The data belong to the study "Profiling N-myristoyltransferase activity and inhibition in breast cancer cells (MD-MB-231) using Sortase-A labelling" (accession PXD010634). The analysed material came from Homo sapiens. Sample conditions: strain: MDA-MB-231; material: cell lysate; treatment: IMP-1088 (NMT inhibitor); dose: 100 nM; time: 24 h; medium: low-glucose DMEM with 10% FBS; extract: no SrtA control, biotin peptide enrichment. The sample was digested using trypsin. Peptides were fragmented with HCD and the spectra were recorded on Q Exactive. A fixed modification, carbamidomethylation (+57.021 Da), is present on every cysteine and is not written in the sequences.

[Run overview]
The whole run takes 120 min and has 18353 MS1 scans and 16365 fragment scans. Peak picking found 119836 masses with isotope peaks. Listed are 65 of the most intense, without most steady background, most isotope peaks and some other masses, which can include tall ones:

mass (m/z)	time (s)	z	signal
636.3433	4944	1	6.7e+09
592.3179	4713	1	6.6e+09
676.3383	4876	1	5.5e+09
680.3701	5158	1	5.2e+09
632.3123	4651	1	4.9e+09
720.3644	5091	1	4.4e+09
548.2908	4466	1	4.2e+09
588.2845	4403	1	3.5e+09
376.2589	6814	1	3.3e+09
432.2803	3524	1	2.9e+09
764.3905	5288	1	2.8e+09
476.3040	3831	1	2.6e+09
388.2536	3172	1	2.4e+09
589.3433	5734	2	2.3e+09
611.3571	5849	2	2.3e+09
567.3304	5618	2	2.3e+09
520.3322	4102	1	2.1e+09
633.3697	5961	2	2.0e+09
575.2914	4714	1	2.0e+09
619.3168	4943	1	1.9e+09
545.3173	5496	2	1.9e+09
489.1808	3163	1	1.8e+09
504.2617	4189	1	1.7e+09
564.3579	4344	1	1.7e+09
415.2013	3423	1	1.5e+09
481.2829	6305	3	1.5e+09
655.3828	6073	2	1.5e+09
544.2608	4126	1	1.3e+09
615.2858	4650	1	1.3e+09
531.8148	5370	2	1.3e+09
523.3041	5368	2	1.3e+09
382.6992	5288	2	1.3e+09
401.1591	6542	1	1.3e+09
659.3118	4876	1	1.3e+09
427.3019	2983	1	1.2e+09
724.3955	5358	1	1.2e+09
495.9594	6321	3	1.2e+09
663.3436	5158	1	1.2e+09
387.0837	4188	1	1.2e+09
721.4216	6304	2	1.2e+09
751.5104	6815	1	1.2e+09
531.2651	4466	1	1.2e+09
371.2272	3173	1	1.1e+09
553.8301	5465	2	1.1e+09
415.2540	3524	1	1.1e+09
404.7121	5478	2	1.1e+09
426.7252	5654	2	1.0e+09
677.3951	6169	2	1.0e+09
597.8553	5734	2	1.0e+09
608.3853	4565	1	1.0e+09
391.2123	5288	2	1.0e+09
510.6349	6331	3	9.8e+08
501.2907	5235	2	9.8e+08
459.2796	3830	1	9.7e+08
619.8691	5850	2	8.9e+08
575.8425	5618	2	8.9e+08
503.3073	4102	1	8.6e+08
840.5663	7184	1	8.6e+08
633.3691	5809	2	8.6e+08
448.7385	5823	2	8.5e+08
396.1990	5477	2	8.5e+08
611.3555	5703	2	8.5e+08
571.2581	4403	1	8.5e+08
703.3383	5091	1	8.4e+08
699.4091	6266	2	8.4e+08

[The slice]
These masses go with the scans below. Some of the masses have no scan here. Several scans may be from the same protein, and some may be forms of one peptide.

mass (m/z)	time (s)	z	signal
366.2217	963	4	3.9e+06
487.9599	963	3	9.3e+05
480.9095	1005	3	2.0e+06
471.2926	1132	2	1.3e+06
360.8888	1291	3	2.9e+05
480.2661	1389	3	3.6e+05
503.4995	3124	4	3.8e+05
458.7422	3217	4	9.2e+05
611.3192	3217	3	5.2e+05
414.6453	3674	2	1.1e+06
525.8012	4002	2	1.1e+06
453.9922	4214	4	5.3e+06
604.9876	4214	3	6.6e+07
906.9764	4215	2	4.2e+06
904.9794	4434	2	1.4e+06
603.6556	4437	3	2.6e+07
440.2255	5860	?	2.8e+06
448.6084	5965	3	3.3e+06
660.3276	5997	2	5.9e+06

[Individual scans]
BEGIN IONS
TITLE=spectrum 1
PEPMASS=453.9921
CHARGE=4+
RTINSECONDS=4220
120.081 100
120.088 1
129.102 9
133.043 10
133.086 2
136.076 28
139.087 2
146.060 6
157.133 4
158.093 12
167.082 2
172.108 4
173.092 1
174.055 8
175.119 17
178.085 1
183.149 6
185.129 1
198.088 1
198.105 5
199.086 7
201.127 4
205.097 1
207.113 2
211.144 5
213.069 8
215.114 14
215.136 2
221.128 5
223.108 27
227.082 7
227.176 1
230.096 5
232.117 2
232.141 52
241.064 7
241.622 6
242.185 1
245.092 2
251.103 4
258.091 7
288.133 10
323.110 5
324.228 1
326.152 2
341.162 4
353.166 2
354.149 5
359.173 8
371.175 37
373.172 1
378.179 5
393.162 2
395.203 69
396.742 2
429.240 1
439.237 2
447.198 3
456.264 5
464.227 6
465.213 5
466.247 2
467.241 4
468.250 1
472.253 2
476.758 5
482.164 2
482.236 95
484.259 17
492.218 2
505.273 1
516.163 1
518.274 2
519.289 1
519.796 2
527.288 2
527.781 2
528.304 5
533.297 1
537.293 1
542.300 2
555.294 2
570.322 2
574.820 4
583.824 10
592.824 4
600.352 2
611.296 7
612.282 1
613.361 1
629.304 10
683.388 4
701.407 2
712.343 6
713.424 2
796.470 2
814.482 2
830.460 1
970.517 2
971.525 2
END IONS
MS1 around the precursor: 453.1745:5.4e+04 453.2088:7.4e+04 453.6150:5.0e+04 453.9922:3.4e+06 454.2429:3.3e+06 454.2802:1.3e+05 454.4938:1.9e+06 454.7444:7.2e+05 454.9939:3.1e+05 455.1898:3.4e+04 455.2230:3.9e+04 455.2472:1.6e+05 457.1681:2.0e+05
Assigned peaks: 175.12: y1 +R, 232.14: y2 +G, 395.20: y3 +Y, 198.11: y3^2, 482.24: y4 +S, 241.62: y4^2, 629.30: y5 +F, 519.29: y13^3, 258.09: b2 +CP, 371.18: b3 +L, 484.26: b4 +L, 970.52: b8, 542.30: b9^2 +L, 592.82: b10^2 +T, 158.09: y1-NH3, 215.11: y2-NH3, 378.18: y3-NH3, 464.23: y4-H2O, 465.21: y4-NH3, 611.30: y5-H2O, 612.28: y5-NH3, 712.34: y6-H2O, 353.17: b3-H2O, 466.25: b4-H2O, 476.76: b8-H2O^2, 533.30: b9-H2O^2, 583.82: b10-H2O^2, 133.04: a1, 230.10: a2, 456.26: a4, 157.13: int AL-CO, 183.15: int PL-CO, 185.13: int AL, 211.14: int PL, 223.11: int SY-CO, 227.18: int LL, 242.19: int LK, 251.10: int SY, 288.13: int PW(kyn), 324.23: int PLL, 359.17: int PW(kyn)A, 472.25: int PW(kyn)AL, 120.08: F immonium, 136.08: Y immonium, 971.53: b8 13C
What it could be:
1) CPLLKPW(kyn)ALTFSYGR | likely, 70%

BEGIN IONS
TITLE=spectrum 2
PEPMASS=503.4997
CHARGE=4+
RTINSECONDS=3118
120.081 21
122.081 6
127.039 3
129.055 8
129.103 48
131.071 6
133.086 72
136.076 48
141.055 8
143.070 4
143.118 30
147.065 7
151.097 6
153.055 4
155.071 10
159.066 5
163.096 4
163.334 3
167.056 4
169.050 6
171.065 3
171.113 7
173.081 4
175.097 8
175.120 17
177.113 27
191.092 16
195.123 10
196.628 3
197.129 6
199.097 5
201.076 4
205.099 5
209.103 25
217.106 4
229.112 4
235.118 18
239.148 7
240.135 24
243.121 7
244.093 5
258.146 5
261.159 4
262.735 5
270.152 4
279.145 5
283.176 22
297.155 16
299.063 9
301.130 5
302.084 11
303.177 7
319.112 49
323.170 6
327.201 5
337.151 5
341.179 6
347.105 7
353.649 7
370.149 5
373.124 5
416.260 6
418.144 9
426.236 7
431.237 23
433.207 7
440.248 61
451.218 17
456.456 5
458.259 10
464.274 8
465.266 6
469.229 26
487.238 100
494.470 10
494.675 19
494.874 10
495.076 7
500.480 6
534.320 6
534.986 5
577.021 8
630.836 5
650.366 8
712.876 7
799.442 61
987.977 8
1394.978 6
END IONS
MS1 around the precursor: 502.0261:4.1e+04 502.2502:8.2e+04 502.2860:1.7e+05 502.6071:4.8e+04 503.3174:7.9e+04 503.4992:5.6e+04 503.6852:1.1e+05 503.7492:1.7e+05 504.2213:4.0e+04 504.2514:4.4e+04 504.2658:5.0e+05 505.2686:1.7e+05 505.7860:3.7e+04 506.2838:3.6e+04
Assigned peaks: no ion series assigned
What it could be: no reliable match

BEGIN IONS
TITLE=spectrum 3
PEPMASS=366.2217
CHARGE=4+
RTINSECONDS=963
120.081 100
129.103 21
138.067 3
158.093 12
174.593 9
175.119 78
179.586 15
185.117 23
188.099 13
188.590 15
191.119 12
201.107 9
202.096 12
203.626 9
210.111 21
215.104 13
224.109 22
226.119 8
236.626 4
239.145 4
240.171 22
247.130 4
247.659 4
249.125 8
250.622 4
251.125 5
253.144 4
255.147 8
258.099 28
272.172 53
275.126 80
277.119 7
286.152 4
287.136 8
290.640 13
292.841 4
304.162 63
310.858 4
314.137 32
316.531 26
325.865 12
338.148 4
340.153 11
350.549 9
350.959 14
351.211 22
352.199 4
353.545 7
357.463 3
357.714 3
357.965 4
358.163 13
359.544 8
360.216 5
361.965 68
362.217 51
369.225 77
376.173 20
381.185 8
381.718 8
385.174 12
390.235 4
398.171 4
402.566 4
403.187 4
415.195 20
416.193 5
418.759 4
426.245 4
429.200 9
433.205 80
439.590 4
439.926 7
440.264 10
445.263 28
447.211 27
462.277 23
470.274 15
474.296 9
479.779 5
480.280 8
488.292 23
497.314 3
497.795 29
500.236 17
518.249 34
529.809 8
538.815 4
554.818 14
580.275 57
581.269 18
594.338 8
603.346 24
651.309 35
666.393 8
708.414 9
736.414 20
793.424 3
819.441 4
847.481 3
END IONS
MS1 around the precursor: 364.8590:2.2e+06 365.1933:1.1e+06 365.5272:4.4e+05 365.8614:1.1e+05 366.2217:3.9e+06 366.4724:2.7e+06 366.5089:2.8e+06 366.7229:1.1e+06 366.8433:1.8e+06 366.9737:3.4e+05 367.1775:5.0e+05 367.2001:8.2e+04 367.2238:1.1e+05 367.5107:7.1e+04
Assigned peaks: 175.12: y1 +R, 272.17: y2 +P, 369.23: y3 +P, 185.12: y3^2, 470.27: y4 +T, 666.39: y6 +PV, 462.28: y8^2 +TR, 497.80: y9^2 +A, 554.82: y10^2 +N, 603.35: y11^2 +P, 402.57: y11^3, 445.26: y12^3 +K, 129.10: b2^2 +KK, 158.09: y1-NH3, 255.15: y2-NH3, 352.20: y3-NH3, 594.34: y11-H2O^2, 240.17: b2-NH3, 390.24: b7-NH3^2, 488.29: b9-NH3^2, 538.82: b10-NH3^2, 361.97: precursor-NH3^4, 287.14: int NAT, 426.25: int ATRP, 362.22: precursor-NH3^4 13C
What it could be:
1) KKPNATRPVTPPR | near certain, 99%

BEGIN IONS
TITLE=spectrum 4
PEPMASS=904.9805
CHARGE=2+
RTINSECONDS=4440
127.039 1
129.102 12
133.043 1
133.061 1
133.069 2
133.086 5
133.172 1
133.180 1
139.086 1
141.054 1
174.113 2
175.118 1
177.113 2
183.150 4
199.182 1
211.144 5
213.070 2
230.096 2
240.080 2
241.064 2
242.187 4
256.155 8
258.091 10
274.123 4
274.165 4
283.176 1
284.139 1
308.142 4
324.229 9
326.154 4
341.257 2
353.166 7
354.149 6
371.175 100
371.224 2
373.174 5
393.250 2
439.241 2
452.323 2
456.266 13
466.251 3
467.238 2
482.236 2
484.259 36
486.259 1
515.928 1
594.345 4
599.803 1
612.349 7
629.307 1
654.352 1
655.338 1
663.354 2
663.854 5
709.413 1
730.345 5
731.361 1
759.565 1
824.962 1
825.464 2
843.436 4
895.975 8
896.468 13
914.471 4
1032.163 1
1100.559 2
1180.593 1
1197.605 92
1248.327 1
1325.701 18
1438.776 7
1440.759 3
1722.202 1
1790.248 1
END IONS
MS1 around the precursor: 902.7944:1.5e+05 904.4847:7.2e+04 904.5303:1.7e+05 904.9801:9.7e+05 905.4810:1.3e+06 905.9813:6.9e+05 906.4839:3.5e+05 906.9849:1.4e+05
Assigned peaks: 175.12: y1 +R, 482.24: y4 +SYG, 629.31: y5 +F, 730.35: y6 +T, 843.44: y7 +L, 914.47: y8 +A, 1100.56: y9 +W, 1197.61: y10 +P, 1325.70: y11 +K, 663.35: y11^2, 1438.78: y12 +L, 824.96: y14^2 +PL, 258.09: b2 +CP, 371.18: b3 +L, 484.26: b4 +L, 612.35: b5 +K, 709.41: b6 +P, 1180.59: y10-NH3, 654.35: y11-H2O^2, 240.08: b2-H2O, 353.17: b3-H2O, 466.25: b4-H2O, 594.35: b5-H2O, 439.24: b7-H2O^2, 133.04: a1, 230.10: a2, 456.27: a4, 895.98: precursor-H2O^2, 896.47: precursor-NH3^2, 183.15: int PL-CO, 211.14: int PL, 242.19: int LK, 284.14: int PW, 324.23: int PLL, 452.32: int PLLK, 825.46: y14^2 13C
What it could be:
1) CPLLKPWALTFSYGR | near certain, 99%

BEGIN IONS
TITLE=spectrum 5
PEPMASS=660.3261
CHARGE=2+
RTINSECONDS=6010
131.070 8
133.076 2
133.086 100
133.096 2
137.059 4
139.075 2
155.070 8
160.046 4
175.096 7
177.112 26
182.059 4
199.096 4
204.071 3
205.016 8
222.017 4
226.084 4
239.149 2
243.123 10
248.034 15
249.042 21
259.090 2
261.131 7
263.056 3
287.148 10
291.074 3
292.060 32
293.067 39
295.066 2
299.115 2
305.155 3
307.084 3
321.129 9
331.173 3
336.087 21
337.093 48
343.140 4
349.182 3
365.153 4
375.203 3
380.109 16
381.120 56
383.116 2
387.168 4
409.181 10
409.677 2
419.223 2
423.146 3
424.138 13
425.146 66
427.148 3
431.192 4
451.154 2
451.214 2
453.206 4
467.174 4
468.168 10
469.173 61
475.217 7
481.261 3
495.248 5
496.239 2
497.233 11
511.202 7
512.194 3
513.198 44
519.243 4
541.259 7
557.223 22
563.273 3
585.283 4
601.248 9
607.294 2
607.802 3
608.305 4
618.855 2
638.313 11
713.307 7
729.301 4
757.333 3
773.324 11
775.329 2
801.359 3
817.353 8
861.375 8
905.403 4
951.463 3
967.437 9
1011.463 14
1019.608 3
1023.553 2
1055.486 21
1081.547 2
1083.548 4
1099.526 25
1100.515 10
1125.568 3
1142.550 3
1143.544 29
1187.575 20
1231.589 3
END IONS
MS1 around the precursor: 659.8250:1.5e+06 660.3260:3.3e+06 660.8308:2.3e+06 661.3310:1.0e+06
Assigned peaks: no ion series assigned
What it could be: no peptide assigned

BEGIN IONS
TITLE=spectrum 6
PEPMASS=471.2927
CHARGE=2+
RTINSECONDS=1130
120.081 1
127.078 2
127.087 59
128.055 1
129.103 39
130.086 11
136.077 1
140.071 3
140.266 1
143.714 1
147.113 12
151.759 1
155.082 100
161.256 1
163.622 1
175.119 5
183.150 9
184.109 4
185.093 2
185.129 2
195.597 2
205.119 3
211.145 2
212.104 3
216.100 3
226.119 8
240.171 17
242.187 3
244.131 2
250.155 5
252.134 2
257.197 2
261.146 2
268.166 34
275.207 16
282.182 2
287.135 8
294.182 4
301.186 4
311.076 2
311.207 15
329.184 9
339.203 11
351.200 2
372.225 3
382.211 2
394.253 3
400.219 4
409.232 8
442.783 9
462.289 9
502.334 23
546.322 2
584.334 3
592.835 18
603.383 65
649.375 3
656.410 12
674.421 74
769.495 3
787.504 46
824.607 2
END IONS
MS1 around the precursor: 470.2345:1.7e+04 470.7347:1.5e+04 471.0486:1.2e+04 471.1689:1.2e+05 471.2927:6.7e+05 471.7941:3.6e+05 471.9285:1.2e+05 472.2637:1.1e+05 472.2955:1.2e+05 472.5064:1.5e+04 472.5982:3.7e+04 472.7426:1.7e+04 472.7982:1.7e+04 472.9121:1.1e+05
Assigned peaks: 147.11: y1 +K, 275.21: y2 +K, 502.33: y5 +GGI, 603.38: y6 +T, 674.42: y7 +A, 787.50: y8 +L, 394.25: y8^2, 442.78: y9^2 +P, 155.08: b2 +GP, 268.17: b3 +L, 339.20: b4 +A, 129.10: y1-H2O, 130.09: y1-NH3, 257.20: y2-H2O, 656.41: y7-H2O, 769.50: y8-H2O, 250.16: b3-H2O, 127.09: a2, 240.17: a3, 311.21: a4, 462.29: precursor-H2O^2, 183.15: int PL-CO, 185.13: int LA, 211.15: int PL, 216.10: int TGG, 242.19: int IK, 282.18: int PLA, 287.14: int ATGG, 329.18: int TGGI
What it could be:
1) GPLATGGIKK | near certain, 99%

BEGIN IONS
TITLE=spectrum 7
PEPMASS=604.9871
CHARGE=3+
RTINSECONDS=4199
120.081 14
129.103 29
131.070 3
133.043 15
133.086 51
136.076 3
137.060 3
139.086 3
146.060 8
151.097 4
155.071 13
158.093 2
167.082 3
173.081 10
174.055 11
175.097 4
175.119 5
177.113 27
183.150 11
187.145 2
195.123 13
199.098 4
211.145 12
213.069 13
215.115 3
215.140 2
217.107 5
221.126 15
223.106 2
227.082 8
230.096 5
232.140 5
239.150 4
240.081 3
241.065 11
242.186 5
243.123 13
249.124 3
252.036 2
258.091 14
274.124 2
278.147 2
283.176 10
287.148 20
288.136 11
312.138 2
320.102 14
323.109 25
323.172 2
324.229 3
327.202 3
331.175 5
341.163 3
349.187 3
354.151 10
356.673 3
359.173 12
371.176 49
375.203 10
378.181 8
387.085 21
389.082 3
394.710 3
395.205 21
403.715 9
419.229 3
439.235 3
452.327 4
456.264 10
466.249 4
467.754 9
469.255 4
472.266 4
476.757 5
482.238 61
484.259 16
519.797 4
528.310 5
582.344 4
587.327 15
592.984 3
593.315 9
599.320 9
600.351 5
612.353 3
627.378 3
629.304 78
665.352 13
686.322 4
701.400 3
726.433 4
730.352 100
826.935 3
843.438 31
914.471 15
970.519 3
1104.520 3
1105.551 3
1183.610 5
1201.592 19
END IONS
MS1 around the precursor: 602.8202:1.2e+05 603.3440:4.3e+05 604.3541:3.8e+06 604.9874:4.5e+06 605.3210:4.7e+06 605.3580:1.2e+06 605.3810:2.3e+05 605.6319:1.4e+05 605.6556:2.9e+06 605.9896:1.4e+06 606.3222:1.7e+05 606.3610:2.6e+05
Against scan 4, the neutral mass is about 3.99 Da heavier. The peaks in common include scan 4's b4, b5, y1, y4, y5, y6, y7 and y8. Moved by the same mass, divided by the ion's charge: that scan's y10 to 1201.59, y11^2 to 665.35.
Assigned peaks: 175.12: y1 +R, 232.14: y2 +G, 395.21: y3 +Y, 482.24: y4 +S, 629.30: y5 +F, 730.35: y6 +T, 843.44: y7 +L, 914.47: y8 +A, 1201.59: y10 +PW(kyn), 665.35: y11^2 +K, 258.09: b2 +CP, 371.18: b3 +L, 484.26: b4 +L, 612.35: b5 +K, 970.52: b8 +PW(kyn)A, 158.09: y1-NH3, 215.12: y2-NH3, 378.18: y3-NH3, 356.67: y6-H2O^2, 240.08: b2-H2O, 466.25: b4-H2O, 476.76: b8-H2O^2, 133.04: a1, 230.10: a2, 456.26: a4, 183.15: int PL-CO, 187.15: int LT-CO, 211.15: int PL, 215.14: int LT, 221.13: int TF-CO, 242.19: int LK, 249.12: int TF, 288.14: int PW(kyn), 324.23: int PLL, 359.17: int PW(kyn)A, 375.20: int W(kyn)AL, 452.33: int PLLK, 120.08: F immonium, 136.08: Y immonium
What it could be:
1) CPLLKPW(kyn)ALTFSYGR | very likely, 85%

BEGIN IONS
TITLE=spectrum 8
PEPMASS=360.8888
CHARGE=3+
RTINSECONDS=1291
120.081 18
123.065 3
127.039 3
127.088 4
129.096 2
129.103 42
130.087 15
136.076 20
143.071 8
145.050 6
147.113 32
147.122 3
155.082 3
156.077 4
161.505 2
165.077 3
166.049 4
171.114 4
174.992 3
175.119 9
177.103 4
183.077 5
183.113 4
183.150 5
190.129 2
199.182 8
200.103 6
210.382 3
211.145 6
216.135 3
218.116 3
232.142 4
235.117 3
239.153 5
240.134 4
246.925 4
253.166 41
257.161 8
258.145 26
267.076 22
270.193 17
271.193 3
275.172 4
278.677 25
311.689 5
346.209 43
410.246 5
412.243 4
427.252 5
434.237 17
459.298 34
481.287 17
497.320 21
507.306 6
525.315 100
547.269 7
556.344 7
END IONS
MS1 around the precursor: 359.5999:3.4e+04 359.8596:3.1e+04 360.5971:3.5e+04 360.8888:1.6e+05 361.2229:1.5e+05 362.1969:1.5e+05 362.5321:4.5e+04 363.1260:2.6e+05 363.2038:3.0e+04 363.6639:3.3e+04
Assigned peaks: 147.11: y1 +K, 275.17: y2 +Q, 525.32: y4 +IH, 216.14: b2 +KS, 556.34: b5 +NLI, 278.68: b5^2, 129.10: y1-H2O, 130.09: y1-NH3, 257.16: y2-H2O, 258.15: y2-NH3, 507.31: y4-H2O
What it could be:
1) KSNLIIHQK | very likely, 90%

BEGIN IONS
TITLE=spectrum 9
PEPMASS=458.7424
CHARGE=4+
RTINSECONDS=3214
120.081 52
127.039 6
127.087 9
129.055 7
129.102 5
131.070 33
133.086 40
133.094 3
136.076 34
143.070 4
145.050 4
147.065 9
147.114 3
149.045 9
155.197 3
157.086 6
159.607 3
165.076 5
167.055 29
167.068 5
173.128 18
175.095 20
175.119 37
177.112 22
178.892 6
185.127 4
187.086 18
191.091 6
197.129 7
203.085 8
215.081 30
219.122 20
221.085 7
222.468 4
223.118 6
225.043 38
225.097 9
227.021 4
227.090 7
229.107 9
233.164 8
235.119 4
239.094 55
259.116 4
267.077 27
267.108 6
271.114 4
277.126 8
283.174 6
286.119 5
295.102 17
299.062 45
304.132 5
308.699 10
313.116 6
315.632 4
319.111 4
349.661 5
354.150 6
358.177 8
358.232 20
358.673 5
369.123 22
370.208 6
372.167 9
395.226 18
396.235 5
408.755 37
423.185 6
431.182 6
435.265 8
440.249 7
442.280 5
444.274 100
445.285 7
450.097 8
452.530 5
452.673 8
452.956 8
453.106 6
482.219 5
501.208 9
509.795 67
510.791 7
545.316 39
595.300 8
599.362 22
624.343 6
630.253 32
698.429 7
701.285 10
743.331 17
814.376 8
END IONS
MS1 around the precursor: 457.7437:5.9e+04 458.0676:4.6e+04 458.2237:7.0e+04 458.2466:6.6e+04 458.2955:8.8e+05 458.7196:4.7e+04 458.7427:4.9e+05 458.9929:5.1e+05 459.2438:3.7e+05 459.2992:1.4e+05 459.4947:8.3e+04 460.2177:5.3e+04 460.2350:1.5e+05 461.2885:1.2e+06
Assigned peaks: 175.12: y1 +R, 308.70: y5^2, 358.23: y6^2 +V, 408.76: y7^2 +T, 444.27: y8^2 +A, 509.80: y9^2 +M, 545.32: y10^2 +A, 372.17: b3 +FSH, 501.21: b4 +E, 630.25: b5 +E, 315.63: b5^2, 743.33: b6 +I, 814.38: b7 +A, 599.36: y5-NH3, 698.43: y6-NH3, 435.27: y8-H2O^2, 354.15: b3-H2O, 304.13: int MAT, 442.28: int TALR, 120.08: F immonium
What it could be:
1) FSHEEIAMATVTALRR | near certain, 99%

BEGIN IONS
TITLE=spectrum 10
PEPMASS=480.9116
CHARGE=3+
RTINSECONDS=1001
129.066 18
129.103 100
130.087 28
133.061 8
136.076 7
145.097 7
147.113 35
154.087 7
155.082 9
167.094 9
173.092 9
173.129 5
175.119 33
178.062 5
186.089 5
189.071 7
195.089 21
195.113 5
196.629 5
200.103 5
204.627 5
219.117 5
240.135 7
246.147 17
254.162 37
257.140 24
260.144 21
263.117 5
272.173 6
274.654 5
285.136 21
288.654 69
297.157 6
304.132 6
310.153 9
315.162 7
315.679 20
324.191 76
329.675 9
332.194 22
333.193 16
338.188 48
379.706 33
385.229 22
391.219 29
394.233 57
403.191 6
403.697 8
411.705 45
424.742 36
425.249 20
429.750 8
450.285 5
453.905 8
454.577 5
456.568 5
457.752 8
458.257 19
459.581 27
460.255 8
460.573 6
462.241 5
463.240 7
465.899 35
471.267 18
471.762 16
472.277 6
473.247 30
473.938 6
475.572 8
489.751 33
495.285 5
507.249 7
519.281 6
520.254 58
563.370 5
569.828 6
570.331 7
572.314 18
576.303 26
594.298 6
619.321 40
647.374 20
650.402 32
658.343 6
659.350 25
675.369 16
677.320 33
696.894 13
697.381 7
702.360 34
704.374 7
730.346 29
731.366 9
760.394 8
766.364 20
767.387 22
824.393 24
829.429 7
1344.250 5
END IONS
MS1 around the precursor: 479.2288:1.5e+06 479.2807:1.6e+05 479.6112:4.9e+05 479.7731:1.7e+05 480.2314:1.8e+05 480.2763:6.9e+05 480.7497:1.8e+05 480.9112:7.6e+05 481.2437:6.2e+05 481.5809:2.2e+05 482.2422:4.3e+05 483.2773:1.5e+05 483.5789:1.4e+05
Assigned peaks: 147.11: y1 +K, 332.19: y3 +GQ, 463.24: y4 +M, 520.25: y5 +G, 619.32: y6 +V, 766.36: y7 +M(ox), 594.30: y11^2, 254.16: b2 +PR, 391.22: b3 +H, 519.28: b4 +Q, 260.14: b4^2, 576.30: b5 +G, 288.65: b5^2, 675.37: b6 +V, 338.19: b6^2, 411.71: b7^2 +M(ox), 489.75: b9^2 +VG, 129.10: y1-H2O, 130.09: y1-NH3, 315.16: y3-NH3, 702.36: y7-CH4SO, 658.34: b6-NH3, 329.68: b6-NH3^2, 403.19: b7-NH3^2, 647.37: a6, 459.58: precursor-CH4SO^3, 304.13: int GVM(ox)
What it could be:
1) PRHQGVM(ox)VGMGQK | near certain, 99%

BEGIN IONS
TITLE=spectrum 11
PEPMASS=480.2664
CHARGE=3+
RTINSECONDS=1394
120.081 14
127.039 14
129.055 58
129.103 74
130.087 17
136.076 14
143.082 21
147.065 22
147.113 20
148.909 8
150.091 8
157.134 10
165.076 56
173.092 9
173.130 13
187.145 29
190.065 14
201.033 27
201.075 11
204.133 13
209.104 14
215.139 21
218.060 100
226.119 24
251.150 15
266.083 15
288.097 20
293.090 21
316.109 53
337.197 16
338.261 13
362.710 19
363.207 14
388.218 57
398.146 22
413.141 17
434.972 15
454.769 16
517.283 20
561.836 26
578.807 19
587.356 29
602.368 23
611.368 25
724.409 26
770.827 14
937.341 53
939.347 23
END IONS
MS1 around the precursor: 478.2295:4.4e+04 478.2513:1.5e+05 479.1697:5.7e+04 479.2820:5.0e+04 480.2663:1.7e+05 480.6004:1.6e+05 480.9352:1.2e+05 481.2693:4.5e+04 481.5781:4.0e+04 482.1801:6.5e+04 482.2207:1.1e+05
Assigned peaks: 147.11: y1 +K, 388.22: y4 +PGS, 587.36: y6 +AK, 724.41: y7 +H, 362.71: y7^2, 454.77: y9^2 +AI, 561.84: y11^2 +TI, 611.37: y12^2 +V, 218.06: b2 +GC, 129.10: y1-H2O, 130.09: y1-NH3, 602.37: y12-H2O^2, 517.28: b10-H2O^2, 190.07: a2, 337.20: int HAK
What it could be:
1) GCVTIAIHAKPGSK | near certain, 99%

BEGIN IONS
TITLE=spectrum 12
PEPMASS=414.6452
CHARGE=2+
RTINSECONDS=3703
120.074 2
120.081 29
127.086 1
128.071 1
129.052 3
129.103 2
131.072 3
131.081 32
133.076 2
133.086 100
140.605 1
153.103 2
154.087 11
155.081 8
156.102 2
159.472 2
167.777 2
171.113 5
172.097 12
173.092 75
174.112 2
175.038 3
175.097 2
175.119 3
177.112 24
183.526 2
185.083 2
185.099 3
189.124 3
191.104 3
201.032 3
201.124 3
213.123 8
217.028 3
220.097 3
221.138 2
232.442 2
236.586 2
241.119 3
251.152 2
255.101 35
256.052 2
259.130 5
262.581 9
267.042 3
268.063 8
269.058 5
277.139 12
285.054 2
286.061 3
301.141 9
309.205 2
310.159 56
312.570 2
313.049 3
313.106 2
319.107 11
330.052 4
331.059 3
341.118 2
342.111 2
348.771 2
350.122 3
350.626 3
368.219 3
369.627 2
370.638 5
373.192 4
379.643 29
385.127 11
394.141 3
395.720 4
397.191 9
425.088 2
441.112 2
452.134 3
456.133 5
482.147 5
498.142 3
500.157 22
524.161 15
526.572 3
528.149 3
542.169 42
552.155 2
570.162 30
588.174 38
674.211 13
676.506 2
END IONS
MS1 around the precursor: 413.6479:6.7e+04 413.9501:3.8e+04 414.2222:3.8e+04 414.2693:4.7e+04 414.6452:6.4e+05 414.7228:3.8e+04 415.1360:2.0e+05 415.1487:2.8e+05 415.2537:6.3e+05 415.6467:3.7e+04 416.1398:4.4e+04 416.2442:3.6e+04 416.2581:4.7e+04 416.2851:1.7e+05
Assigned peaks: no ion series assigned
What it could be: unidentified

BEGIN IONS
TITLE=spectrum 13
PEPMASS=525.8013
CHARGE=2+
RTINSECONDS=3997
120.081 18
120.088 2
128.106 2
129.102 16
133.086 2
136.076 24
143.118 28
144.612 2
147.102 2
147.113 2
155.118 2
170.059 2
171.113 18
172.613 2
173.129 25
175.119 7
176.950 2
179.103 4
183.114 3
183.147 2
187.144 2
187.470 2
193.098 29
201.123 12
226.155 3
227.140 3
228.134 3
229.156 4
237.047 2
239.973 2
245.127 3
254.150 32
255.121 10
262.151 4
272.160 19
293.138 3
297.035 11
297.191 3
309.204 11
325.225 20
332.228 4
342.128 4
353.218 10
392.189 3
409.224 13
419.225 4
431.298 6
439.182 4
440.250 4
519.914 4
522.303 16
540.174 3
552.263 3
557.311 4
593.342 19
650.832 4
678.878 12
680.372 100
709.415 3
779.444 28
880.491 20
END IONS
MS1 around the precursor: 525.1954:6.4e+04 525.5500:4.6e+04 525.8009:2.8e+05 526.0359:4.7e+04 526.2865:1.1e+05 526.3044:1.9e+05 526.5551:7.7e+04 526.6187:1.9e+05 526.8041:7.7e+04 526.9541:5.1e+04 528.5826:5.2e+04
Assigned peaks: 175.12: y1 +R, 262.15: y2 +S, 409.22: y3 +F, 522.30: y4 +L, 593.34: y5 +A, 680.37: y6 +S, 779.44: y7 +V, 880.49: y8 +T, 171.11: b2 +GL, 272.16: b3 +T, 245.13: y2-NH3, 392.19: y3-NH3, 254.15: b3-H2O, 353.22: b4-H2O, 440.25: b5-H2O, 143.12: a2, 173.13: int TV-CO, 183.11: int TV-H2O, 201.12: int TV, 120.08: F immonium
What it could be:
1) GLTVSALFSR | near certain, 99%

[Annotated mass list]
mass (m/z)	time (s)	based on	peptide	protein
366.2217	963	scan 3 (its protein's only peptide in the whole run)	KKPNATRPVTPPR	PPP1CC (rests on one peptide)
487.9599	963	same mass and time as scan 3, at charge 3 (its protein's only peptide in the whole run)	KKPNATRPVTPPR	PPP1CC (rests on one peptide)
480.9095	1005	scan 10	PRHQGVM(ox)VGMGQK	ACTG1 (or a close relative)
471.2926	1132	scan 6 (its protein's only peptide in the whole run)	GPLATGGIKK	TMA7 (or a close relative) (rests on one peptide)
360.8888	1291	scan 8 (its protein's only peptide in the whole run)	KSNLIIHQK	ZFP1 (rests on one peptide)
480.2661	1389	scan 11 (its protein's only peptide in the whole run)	GCVTIAIHAKPGSK	C15orf40 (rests on one peptide)
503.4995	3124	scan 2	unknown	-
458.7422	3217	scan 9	FSHEEIAMATVTALRR	ALDOA
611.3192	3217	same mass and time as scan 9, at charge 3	FSHEEIAMATVTALRR	ALDOA
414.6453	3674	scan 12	unknown	-
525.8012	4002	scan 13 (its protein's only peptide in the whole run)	GLTVSALFSR	ARF5 (rests on one peptide)
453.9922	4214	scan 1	CPLLKPW(kyn)ALTFSYGR (uncertain)	ALDOA, if the peptide is right
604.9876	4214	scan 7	CPLLKPW(kyn)ALTFSYGR	ALDOA
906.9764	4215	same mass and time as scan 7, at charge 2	CPLLKPW(kyn)ALTFSYGR	ALDOA
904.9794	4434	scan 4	CPLLKPWALTFSYGR	ALDOA
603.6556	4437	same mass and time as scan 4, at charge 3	CPLLKPWALTFSYGR	ALDOA
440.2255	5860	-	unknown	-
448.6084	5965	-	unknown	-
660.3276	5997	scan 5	unknown	-

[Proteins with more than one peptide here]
- Scans 4, 7 and 9: 2 peptides of Fructose-bisphosphate aldolase A (ALDOA, P04075). These scans cover residues 244-259 and 290-304 of its 364 residues. Scan 1 may belong here too.